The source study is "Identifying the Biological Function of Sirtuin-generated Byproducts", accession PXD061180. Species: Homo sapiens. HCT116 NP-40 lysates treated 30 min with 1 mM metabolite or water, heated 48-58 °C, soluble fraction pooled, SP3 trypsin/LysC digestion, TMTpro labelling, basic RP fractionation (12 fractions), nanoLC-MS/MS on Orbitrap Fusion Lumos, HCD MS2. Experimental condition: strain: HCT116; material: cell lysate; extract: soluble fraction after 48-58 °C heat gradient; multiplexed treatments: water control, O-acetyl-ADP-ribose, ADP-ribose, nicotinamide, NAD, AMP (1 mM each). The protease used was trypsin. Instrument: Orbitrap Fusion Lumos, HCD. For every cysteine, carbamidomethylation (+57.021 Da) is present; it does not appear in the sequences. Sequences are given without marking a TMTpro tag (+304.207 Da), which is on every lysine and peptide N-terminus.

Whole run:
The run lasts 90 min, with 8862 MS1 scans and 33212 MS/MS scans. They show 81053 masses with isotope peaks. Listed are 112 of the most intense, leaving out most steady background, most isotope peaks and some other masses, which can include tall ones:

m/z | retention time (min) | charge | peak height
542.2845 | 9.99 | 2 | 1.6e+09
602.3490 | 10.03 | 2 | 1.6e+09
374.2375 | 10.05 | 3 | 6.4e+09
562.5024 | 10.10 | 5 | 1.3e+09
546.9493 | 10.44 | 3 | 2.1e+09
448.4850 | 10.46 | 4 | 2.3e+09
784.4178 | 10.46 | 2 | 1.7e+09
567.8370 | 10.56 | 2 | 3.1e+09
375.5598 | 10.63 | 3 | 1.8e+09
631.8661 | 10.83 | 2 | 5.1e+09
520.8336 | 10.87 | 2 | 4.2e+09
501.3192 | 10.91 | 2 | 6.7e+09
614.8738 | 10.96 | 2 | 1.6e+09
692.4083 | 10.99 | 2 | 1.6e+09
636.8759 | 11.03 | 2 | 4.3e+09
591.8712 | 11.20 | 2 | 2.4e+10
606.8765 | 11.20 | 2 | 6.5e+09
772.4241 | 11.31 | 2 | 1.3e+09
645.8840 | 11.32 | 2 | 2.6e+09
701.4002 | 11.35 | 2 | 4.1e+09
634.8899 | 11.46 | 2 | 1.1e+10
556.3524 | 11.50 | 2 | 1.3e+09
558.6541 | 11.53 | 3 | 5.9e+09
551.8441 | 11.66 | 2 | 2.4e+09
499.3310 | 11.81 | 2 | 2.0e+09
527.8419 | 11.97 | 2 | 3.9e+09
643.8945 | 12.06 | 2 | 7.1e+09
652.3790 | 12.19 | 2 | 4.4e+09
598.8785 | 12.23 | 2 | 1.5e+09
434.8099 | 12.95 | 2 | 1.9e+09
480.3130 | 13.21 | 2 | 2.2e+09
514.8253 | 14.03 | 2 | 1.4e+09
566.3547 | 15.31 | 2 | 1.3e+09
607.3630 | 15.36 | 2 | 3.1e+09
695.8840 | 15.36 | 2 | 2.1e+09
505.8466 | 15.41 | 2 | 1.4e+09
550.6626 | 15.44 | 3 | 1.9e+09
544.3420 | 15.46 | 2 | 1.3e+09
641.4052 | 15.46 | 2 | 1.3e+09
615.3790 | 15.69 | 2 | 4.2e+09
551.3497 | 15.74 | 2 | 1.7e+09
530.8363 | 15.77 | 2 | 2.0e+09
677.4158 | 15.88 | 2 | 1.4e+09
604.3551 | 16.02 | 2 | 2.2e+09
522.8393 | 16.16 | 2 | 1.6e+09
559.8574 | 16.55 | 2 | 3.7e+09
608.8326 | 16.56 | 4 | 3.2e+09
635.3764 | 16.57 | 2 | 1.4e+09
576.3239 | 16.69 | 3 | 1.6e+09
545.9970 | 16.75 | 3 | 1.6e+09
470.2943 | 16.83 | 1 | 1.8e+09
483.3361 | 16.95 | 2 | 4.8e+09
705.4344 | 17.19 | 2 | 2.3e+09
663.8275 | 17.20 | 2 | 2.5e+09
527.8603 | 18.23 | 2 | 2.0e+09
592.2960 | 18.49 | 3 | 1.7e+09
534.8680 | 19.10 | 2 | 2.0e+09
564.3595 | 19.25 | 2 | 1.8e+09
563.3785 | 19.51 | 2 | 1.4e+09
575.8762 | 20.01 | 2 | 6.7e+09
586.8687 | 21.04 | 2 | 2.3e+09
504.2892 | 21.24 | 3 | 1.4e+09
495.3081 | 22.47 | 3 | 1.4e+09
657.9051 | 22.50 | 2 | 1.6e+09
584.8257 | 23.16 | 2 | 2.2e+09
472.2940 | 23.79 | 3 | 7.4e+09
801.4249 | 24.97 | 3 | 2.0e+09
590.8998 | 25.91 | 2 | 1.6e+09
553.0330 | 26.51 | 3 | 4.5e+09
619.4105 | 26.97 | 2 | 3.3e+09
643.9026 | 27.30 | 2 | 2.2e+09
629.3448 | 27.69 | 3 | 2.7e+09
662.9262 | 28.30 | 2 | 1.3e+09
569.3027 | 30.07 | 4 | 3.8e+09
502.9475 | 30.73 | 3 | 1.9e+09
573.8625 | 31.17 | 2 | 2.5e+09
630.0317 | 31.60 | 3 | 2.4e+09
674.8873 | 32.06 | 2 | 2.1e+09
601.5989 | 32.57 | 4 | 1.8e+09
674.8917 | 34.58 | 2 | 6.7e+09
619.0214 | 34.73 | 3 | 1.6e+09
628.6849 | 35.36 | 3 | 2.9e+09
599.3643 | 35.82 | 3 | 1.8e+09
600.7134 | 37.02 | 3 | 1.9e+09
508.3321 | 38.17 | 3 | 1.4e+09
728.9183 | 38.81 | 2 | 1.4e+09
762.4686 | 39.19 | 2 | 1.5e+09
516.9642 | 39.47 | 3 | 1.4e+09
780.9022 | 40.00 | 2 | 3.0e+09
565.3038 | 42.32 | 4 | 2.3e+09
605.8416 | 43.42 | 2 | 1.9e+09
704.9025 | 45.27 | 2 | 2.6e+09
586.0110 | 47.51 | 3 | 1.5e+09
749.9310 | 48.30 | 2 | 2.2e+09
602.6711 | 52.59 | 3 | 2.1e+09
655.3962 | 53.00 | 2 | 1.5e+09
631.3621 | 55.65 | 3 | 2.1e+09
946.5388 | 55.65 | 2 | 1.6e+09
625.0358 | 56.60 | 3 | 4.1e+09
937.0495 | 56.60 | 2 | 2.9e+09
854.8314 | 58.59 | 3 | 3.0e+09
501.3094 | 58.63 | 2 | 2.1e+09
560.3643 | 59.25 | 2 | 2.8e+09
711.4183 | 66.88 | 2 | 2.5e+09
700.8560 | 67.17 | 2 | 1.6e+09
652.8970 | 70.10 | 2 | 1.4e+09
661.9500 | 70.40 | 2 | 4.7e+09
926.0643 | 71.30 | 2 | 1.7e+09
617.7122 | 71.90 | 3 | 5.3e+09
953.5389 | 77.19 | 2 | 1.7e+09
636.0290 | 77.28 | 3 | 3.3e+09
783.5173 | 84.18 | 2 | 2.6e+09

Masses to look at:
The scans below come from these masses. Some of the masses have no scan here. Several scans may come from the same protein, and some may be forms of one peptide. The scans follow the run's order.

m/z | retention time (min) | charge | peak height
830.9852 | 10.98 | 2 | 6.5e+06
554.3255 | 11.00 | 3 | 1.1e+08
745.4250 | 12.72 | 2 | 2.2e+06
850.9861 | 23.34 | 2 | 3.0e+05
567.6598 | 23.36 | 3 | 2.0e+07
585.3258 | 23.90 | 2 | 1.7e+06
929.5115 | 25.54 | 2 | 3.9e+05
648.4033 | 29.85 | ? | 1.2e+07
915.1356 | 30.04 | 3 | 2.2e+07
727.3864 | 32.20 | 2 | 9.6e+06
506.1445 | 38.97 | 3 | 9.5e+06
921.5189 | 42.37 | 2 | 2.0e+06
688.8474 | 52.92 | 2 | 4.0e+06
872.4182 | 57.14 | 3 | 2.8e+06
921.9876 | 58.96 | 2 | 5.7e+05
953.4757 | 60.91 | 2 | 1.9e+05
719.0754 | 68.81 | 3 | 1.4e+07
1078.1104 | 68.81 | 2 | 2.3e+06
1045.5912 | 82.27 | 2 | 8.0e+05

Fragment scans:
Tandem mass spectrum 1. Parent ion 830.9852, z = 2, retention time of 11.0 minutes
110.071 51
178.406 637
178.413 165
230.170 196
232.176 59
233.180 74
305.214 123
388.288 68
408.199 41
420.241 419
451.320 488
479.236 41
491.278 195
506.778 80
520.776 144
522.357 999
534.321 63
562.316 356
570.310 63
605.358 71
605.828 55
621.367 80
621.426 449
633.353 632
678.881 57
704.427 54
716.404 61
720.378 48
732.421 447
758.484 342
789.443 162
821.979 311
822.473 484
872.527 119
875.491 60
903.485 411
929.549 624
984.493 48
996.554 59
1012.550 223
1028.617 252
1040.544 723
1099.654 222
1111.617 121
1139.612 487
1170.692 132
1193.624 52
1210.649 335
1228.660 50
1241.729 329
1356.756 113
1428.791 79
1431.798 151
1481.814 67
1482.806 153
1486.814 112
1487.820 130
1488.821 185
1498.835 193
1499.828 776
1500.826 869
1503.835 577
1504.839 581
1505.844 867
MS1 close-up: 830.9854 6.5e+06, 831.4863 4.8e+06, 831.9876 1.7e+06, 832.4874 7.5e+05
Top hit: DAAAVGNHVAK [99%]
Peak labels: 522.36 (y2) | 1040.54 (b8) | 633.35 (b4) | 929.55 (y6) | 451.32 (y1) | 1139.61 (b9) | 822.47 (precursor-17^2) | 621.43 (y3) | 732.42 (b5) | 420.24 (b1) | 903.49 (b7) | 562.32 (b3) | 758.48 (y4) | 1210.65 (b10) | 1241.73 (y10) | 821.98 (precursor-18^2) | 1028.62 (y7) | 1012.55 (a8) | 1099.65 (y8) | 491.28 (b2) | 789.44 (b6) | 520.78 (b8^2) | 1170.69 (y9) | 305.21 (whole tag) | 1111.62 (a9) | 872.53 (y5) | 621.37 (y10^2) | 605.36 (a4) | 570.31 (b9^2) | 534.32 (a3) | 875.49 (a7) | 605.83 (b10^2) | 704.43 (a5) | 1193.62 (b10-17) | 110.07 (immonium H) | 408.20 (internal VGNH)

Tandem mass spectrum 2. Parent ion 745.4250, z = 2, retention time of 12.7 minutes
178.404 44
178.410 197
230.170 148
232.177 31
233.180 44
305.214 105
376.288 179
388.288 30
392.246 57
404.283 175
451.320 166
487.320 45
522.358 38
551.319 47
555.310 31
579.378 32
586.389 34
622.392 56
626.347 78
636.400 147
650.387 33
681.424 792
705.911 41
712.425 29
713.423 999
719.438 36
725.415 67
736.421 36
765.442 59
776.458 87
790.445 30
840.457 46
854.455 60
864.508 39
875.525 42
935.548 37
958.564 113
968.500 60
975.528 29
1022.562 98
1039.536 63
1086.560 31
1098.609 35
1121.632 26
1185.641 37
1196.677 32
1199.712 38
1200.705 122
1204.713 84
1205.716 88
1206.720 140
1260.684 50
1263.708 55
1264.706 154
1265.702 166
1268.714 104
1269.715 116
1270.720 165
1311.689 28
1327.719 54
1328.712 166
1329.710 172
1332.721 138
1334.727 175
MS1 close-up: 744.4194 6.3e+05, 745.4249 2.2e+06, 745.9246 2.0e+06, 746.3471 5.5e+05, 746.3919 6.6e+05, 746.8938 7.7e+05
Top hit: SYAVENAK [90%]
Peak labels: 451.32 (y1) | 636.40 (y3) | 305.21 (whole tag) | 626.35 (b3) | 725.42 (b4) | 1039.54 (b7) | 968.50 (b6) | 854.46 (b5) | 765.44 (y4) | 392.25 (b1) | 864.51 (y5) | 522.36 (y2) | 935.55 (y6) | 736.42 (precursor-18^2) | 1098.61 (y7) | 555.31 (b2)

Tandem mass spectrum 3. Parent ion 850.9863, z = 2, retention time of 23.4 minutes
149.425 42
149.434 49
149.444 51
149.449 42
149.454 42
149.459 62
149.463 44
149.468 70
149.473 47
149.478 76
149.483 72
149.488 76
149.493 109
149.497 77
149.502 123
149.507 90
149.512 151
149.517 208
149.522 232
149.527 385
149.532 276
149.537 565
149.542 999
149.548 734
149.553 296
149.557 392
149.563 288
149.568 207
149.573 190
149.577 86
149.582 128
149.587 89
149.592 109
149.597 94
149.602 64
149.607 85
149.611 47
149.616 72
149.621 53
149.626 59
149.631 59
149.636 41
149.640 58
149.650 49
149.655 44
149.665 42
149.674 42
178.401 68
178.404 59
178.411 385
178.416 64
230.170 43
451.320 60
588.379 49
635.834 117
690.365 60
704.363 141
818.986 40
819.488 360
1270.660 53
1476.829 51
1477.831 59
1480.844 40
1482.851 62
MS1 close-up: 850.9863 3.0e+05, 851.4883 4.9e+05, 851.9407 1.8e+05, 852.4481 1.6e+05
Top hit: NAYTM[Oxidation]VLHK [90%]
Peak labels: 451.32 (y1) | 588.38 (y2) | 818.99 (precursor-64^2)

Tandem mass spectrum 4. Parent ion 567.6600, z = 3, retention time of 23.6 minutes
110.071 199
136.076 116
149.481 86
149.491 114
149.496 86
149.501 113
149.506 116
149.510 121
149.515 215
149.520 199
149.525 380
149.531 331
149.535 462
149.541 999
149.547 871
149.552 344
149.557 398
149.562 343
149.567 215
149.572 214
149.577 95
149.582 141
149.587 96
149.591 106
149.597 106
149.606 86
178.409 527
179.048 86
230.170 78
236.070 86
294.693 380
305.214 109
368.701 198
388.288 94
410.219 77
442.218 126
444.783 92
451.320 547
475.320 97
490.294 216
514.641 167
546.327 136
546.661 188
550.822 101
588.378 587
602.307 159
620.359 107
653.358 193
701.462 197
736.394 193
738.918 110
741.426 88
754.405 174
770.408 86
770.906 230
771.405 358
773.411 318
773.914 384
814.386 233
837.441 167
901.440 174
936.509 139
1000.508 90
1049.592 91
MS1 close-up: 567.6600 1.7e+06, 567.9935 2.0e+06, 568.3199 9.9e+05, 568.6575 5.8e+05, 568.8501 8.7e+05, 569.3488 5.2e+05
Top hit: NAYTM[Oxidation]VLHK [99%]
Peak labels: 588.38 (y2) | 451.32 (y1) | 294.69 (y2^2) | 490.29 (b2) | 110.07 (immonium H) | 701.46 (y3) | 736.39 (b4-18) | 653.36 (b3) | 546.66 (precursor-64^3 iso1) | 754.41 (b4) | 901.44 (b5) | 837.44 (b5-64) | 936.51 (b6-64) | 546.33 (precursor-64^3) | 136.08 (immonium Y) | 305.21 (whole tag) | 1049.59 (b7-64) | 1000.51 (b6)

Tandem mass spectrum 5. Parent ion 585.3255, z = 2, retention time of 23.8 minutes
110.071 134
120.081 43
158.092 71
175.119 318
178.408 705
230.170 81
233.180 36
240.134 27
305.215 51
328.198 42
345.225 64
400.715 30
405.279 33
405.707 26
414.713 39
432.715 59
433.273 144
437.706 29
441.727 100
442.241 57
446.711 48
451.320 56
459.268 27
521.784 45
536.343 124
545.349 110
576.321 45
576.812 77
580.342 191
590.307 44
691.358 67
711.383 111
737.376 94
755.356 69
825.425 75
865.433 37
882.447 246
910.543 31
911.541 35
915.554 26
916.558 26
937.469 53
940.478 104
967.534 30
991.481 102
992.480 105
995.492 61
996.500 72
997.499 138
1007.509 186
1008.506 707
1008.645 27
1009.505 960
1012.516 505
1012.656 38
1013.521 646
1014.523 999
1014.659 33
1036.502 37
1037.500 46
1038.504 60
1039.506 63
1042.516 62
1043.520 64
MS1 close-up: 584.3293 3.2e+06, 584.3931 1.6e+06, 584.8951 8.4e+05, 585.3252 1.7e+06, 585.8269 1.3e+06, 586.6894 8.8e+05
Top hit: QFMNGIR [99%]
Peak labels: 175.12 (y1) | 882.45 (b5) | 580.34 (b2) | 433.27 (b1) | 711.38 (b3) | 737.38 (y6) | 576.81 (precursor-17^2) | 825.43 (b4) | 158.09 (y1-17) | 345.23 (y3) | 442.24 (y4-17) | 305.22 (whole tag) | 576.32 (precursor-18^2) | 590.31 (y5) | 120.08 (immonium F) | 328.20 (y3-17) | 405.28 (a1) | 459.27 (y4)

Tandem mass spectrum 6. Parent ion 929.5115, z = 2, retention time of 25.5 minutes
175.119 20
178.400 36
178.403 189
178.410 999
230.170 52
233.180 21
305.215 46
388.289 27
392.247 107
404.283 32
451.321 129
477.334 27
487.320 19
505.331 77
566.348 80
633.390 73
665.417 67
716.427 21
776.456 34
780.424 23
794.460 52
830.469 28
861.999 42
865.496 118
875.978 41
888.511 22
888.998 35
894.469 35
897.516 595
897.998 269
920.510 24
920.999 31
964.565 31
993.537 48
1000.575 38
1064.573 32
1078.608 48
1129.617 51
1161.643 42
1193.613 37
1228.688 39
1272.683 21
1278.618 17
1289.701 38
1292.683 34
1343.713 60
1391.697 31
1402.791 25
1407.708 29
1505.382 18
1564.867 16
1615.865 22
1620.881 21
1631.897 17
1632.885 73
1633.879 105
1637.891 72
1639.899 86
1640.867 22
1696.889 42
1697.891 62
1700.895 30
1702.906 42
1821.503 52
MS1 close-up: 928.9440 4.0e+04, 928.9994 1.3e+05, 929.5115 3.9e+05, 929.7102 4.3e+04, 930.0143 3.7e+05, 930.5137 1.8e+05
Top hit: SIQM[Oxidation]NVAEVDK [99%]
Peak labels: 897.52 (precursor-64^2) | 451.32 (y1) | 865.50 (y5) | 392.25 (b1) | 566.35 (y2) | 505.33 (b2) | 633.39 (b3) | 665.42 (y3) | 1343.71 (b10-64) | 794.46 (y4) | 1129.62 (b8-64) | 1078.61 (y7) | 993.54 (b6) | 305.22 (whole tag) | 1161.64 (y8-64) | 1228.69 (b9-64) | 1289.70 (y9-64) | 1000.58 (b7-64) | 1193.61 (b8) | 894.47 (b5) | 776.46 (y4-18) | 1292.68 (b9) | 1064.57 (b7) | 921.00 (precursor-17^2) | 964.57 (y6) | 1407.71 (b10) | 830.47 (b5-64) | 477.33 (a2) | 1402.79 (y10-64) | 920.51 (precursor-18^2) | 780.42 (b4) | 716.43 (b4-64) | 487.32 (b2-18)

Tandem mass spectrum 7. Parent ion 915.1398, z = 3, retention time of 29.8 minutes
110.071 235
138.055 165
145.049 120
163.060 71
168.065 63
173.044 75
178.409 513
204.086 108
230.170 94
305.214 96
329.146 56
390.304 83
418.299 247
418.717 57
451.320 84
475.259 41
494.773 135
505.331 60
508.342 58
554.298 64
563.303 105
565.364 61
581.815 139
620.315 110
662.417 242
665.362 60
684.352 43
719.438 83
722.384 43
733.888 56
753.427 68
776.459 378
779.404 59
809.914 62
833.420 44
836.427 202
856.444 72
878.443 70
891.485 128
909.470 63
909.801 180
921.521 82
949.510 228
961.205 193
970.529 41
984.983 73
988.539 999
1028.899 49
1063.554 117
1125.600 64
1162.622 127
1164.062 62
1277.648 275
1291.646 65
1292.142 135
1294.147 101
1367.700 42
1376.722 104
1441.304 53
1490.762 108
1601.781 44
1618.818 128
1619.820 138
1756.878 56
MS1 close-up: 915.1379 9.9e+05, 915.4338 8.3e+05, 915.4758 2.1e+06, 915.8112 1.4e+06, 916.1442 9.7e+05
Top hit: ISCGGGINVDVNQHPDGGPGGK [99%]
Peak labels: 988.54 (y8) | 776.46 (y6) | 1277.65 (b10) | 418.30 (b1) | 662.42 (y4) | 110.07 (immonium H) | 949.51 (b7) | 836.43 (b6) | 909.80 (precursor-17^3 iso1) | 1619.82 (b13 iso1) | 494.77 (y8^2) | 891.49 (y7) | 1618.82 (b13) | 1162.62 (b9) | 1063.55 (b8) | 1490.76 (b12) | 563.30 (y9^2) | 1376.72 (b11) | 305.21 (whole tag) | 451.32 (y1) | 390.30 (a1) | 719.44 (y5) | 921.52 (a7) | 878.44 (b14^2) | 1125.60 (y9) | 554.30 (y9-18^2) | 909.47 (precursor-17^3) | 565.36 (y3) | 505.33 (b2) | 665.36 (b3) | 779.40 (b5) | 508.34 (y2) | 733.89 (y12^2) | 329.15 (internal NVD) | 1601.78 (b13-17) | 684.35 (y11^2) | 722.38 (b4) | 1367.70 (y11) | 970.53 (y8-18)

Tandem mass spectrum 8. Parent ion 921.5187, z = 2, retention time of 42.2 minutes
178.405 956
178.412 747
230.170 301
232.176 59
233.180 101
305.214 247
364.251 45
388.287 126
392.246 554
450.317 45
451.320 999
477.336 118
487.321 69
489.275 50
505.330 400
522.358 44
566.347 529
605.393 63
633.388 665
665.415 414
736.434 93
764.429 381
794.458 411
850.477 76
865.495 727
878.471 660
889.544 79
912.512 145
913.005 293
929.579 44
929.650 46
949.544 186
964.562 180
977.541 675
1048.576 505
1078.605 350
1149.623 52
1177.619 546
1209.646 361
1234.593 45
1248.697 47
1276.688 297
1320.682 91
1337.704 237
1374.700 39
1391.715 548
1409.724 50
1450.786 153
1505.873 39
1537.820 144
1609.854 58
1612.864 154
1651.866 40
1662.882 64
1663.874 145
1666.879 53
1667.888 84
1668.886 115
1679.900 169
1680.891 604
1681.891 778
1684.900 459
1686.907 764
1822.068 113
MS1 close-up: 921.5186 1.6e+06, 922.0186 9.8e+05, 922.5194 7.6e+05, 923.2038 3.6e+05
Relative to scan 6, the neutral mass is about 15.99 Da lighter. Recurring here: that scan's b3, y1, y2, y3, y4, y5, y6 and y7. Moved by the same mass: that scan's b4 to 764.43, b5 to 878.47, b6 to 977.54, b7 to 1048.58, b8 to 1177.62.
Top hit: SIQMNVAEVDK [99%]
Peak labels: 451.32 (y1) | 865.50 (y5) | 977.54 (b6) | 633.39 (b3) | 878.47 (b5) | 392.25 (b1) | 1391.72 (b10) | 1177.62 (b8) | 566.35 (y2) | 1048.58 (b7) | 665.42 (y3) | 794.46 (y4) | 505.33 (b2) | 764.43 (b4) | 1209.65 (y8) | 1078.61 (y7) | 1276.69 (b9) | 913.01 (precursor-17^2) | 305.21 (whole tag) | 1337.70 (y9) | 949.54 (a6) | 964.56 (y6) | 1450.79 (y10) | 912.51 (precursor-18^2) | 477.34 (a2) | 736.43 (a4) | 1320.68 (y9-17) | 850.48 (a5) | 487.32 (b2-18) | 605.39 (a3) | 1149.62 (a8) | 1248.70 (a9) | 364.25 (a1) | 1374.70 (b10-17)

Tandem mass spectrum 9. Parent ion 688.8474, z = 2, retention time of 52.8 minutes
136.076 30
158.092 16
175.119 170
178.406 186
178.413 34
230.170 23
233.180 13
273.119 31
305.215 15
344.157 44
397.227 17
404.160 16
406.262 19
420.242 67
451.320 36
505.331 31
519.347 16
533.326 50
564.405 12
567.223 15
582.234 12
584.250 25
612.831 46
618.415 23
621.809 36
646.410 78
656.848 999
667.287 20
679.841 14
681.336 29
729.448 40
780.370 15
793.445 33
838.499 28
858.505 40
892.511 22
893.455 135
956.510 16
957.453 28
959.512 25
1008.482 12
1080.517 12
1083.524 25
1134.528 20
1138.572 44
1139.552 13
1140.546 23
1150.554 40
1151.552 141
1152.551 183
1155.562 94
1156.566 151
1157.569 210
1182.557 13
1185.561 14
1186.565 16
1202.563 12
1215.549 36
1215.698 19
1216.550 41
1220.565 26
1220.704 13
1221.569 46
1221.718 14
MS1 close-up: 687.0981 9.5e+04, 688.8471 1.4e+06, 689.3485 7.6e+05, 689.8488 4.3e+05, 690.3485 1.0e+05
Top hit: DILM[Oxidation]YMDR [99%]
Peak labels: 656.85 (precursor-64^2) | 175.12 (y1) | 893.46 (y7-64) | 646.41 (b3) | 420.24 (b1) | 533.33 (b2) | 1138.57 (b7-64) | 729.45 (b4-64) | 793.45 (b4) | 505.33 (a2) | 273.12 (y2-17) | 136.08 (immonium Y) | 957.45 (y7) | 584.25 (y4) | 618.42 (a3) | 892.51 (b5-64) | 667.29 (y5-64) | 404.16 (y3-17) | 956.51 (b5) | 158.09 (y1-17) | 305.22 (whole tag) | 567.22 (y4-17) | 780.37 (y6-64) | 679.84 (precursor-18^2)

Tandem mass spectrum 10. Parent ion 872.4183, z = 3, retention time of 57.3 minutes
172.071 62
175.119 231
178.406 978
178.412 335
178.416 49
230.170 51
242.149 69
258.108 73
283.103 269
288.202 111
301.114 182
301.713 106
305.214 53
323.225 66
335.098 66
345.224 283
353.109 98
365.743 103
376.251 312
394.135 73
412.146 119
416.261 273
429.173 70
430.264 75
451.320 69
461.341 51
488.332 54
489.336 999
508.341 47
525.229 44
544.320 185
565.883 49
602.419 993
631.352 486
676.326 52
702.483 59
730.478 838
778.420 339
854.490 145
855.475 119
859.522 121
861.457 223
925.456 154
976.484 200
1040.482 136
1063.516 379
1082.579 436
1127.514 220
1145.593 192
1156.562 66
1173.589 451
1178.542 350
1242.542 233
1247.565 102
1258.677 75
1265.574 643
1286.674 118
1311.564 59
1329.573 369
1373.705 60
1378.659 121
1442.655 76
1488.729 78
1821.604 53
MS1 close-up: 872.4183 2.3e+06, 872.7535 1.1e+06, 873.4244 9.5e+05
Top hit: AILQEN[Ammonia-loss]GCLSDSDM[Oxidation]FSQAGLR [75%]
Peak labels: 489.34 (b2) | 602.42 (b3) | 730.48 (b4) | 1265.57 (y12-64) | 631.35 (y6) | 1173.59 (b8) | 1063.52 (y10-64) | 1329.57 (y12) | 1178.54 (y11-64) | 778.42 (y7) | 376.25 (b1) | 345.22 (y3) | 416.26 (y4) | 1242.54 (y11) | 175.12 (y1) | 861.46 (y8-64) | 1127.51 (y10) | 976.48 (y9-64) | 1145.59 (a8) | 544.32 (y5) | 925.46 (y8) | 1040.48 (y9) | 859.52 (b5) | 1378.66 (y13-64) | 412.15 (internal QEN[Ammonia-loss]G) | 1286.67 (b9) | 288.20 (y2) | 1488.73 (b11) | 1442.66 (y13) | 1258.68 (a9) | 258.11 (internal QE) | 242.15 (internal LQ) | 1156.56 (b8-17) | 1373.71 (b10) | 1311.56 (y12-18) | 702.48 (a4) | 305.21 (whole tag) | 461.34 (a2)

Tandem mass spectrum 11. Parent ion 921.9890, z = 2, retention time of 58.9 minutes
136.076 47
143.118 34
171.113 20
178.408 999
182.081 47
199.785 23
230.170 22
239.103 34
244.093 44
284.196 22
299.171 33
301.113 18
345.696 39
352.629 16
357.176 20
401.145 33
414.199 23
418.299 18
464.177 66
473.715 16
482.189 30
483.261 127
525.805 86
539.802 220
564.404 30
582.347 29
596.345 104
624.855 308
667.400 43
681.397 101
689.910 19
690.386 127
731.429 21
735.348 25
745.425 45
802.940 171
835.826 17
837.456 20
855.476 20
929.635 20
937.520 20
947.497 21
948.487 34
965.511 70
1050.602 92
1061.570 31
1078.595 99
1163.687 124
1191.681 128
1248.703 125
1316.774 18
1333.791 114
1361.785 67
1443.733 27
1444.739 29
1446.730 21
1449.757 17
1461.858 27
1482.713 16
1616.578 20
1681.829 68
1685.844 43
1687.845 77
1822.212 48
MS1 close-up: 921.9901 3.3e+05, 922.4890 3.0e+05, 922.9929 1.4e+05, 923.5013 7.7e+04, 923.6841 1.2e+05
Top hit: RNDFQLIGIQDGY [99%]
Peak labels: 624.86 (b8^2) | 539.80 (b6^2) | 802.94 (b11^2) | 1191.68 (b7) | 690.39 (b3) | 1248.70 (b8) | 1163.69 (a7) | 1333.79 (a9) | 596.35 (b7^2) | 681.40 (b9^2) | 1078.60 (b6) | 1050.60 (a6) | 965.51 (b5) | 1361.79 (b9) | 464.18 (y4-18) | 182.08 (y1) | 136.08 (immonium Y) | 745.43 (b10^2) | 244.09 (internal QD) | 948.49 (b5-17) | 143.12 (internal IG-28) | 239.10 (y2) | 299.17 (internal GIQ) | 1061.57 (b6-17) | 482.19 (y4) | 414.20 (internal GIQD) | 284.20 (internal LIG) | 947.50 (b5-18) | 357.18 (internal IQD) | 171.11 (internal IG) | 937.52 (a5) | 837.46 (b4) | 301.11 (internal QDG)

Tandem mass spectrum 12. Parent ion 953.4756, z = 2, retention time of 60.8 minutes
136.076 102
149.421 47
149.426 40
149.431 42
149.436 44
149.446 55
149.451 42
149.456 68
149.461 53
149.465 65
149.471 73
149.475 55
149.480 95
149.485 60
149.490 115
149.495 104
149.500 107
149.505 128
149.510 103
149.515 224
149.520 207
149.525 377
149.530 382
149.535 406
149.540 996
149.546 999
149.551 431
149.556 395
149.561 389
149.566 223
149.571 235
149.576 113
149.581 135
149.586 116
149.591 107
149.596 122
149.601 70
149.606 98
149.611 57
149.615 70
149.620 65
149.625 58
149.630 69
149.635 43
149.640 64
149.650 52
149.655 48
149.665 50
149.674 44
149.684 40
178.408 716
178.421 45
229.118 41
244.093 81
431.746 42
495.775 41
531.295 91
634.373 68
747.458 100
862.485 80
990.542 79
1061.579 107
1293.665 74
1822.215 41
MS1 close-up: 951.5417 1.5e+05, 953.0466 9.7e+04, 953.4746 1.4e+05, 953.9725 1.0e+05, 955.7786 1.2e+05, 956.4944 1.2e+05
Top hit: DLTLDQAYSYAVEN [75%]
Peak labels: 1061.58 (b7) | 136.08 (immonium Y) | 747.46 (b4) | 244.09 (y2-18) | 862.49 (b5) | 990.54 (b6) | 1293.67 (b9-18) | 634.37 (b3)

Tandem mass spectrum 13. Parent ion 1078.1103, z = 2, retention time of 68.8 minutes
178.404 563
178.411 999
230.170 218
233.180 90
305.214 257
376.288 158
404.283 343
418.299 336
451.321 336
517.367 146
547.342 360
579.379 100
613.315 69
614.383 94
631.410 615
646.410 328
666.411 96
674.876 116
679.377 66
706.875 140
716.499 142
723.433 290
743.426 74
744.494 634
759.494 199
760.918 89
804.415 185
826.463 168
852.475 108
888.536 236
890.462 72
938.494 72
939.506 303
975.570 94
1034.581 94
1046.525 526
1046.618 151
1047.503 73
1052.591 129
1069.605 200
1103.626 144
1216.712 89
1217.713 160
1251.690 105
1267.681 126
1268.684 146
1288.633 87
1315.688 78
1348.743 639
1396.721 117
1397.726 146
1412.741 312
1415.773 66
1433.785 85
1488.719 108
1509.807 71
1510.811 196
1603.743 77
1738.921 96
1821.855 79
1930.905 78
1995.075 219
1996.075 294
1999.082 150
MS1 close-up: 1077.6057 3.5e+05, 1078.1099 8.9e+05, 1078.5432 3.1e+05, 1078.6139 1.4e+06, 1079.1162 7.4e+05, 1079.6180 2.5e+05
Top hit: LEVLESQLSEGSQK [99%]
Peak labels: 547.34 (b2) | 418.30 (b1) | 451.32 (y1) | 646.41 (b3) | 939.51 (y6) | 723.43 (y4) | 305.21 (whole tag) | 888.54 (b5) | 1069.61 (precursor-17^2) | 759.49 (b4) | 1268.68 (y9 iso1) | 1397.73 (y10 iso1) | 1103.63 (b7) | 1052.59 (y7) | 1267.68 (y9) | 1396.72 (y10) | 852.48 (y5) | 579.38 (y2) | 666.41 (y3) | 975.57 (b6) | 1034.58 (y7-18) | 1216.71 (b8) | 1509.81 (y11)

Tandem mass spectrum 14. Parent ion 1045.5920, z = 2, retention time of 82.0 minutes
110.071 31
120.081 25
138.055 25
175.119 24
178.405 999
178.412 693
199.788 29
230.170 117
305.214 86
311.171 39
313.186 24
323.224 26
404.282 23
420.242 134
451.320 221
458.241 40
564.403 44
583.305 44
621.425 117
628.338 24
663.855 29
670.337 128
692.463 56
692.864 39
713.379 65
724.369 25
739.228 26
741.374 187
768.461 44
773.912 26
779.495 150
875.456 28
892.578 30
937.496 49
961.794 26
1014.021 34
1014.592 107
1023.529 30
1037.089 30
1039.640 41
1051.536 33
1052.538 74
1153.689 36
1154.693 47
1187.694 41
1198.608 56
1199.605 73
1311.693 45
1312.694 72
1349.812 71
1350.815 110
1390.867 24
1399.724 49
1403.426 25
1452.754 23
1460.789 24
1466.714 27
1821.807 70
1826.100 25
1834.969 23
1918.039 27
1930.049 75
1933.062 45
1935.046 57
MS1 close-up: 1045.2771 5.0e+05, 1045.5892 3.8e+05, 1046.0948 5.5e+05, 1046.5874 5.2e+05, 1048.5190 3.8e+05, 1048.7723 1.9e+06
Top hit: DYSAPVNFISAGLK [99%]
Peak labels: 451.32 (y1) | 741.37 (b4) | 779.50 (y5) | 420.24 (b1) | 670.34 (b3) | 621.43 (y3) | 1350.82 (y10 iso1) | 305.21 (whole tag) | 1199.61 (b8 iso1) | 1312.69 (b9 iso1) | 1349.81 (y10) | 713.38 (a4) | 692.46 (y4) | 1198.61 (b8) | 937.50 (b6) | 1154.69 (y8 iso1) | 1311.69 (b9) | 564.40 (y2) | 583.31 (b2) | 1039.64 (y7) | 458.24 (internal PVNF) | 311.17 (internal PVN) | 1153.69 (y8) | 1051.54 (b7) | 1037.09 (precursor-17^2) | 892.58 (y6) | 120.08 (immonium F)

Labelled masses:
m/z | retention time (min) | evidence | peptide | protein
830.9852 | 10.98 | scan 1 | DAAAVGNHVAK | NAE1
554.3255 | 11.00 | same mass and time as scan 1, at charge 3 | DAAAVGNHVAK | NAE1
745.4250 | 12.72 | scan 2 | SYAVENAK | WARS1
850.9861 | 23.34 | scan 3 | NAYTM[Oxidation]VLHK | CUL3
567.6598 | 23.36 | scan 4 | NAYTM[Oxidation]VLHK | CUL3
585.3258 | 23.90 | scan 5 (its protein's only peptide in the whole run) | QFMNGIR | ACAP2 (rests on one peptide)
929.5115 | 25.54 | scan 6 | SIQM[Oxidation]NVAEVDK | RPS21
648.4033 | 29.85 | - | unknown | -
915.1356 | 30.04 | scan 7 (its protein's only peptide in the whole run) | ISCGGGINVDVNQHPDGGPGGK | ZNF503 (rests on one peptide)
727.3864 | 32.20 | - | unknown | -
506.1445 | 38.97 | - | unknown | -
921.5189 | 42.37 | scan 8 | SIQMNVAEVDK | RPS21
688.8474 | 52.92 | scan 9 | DILM[Oxidation]YMDR | CUL3
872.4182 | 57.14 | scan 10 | AILQEN[Ammonia-loss]GCLSDSDM[Oxidation]FSQAGLR (uncertain) | LRPPRC, if the peptide is right
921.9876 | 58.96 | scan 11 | RNDFQLIGIQDGY | EIF5A (or a close relative)
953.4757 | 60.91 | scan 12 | DLTLDQAYSYAVEN (uncertain) | WARS1, if the peptide is right
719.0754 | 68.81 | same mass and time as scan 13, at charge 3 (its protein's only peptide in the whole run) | LEVLESQLSEGSQK | MND1 (rests on one peptide)
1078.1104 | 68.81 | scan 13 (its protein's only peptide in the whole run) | LEVLESQLSEGSQK | MND1 (rests on one peptide)
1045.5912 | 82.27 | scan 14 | DYSAPVNFISAGLK | TFIP11

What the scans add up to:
- Scans 3, 4 and 9: 2 peptides of Cullin-3 (CUL3, Q13618). These scans cover residues 60-68 and 121-128 of its 768 residues.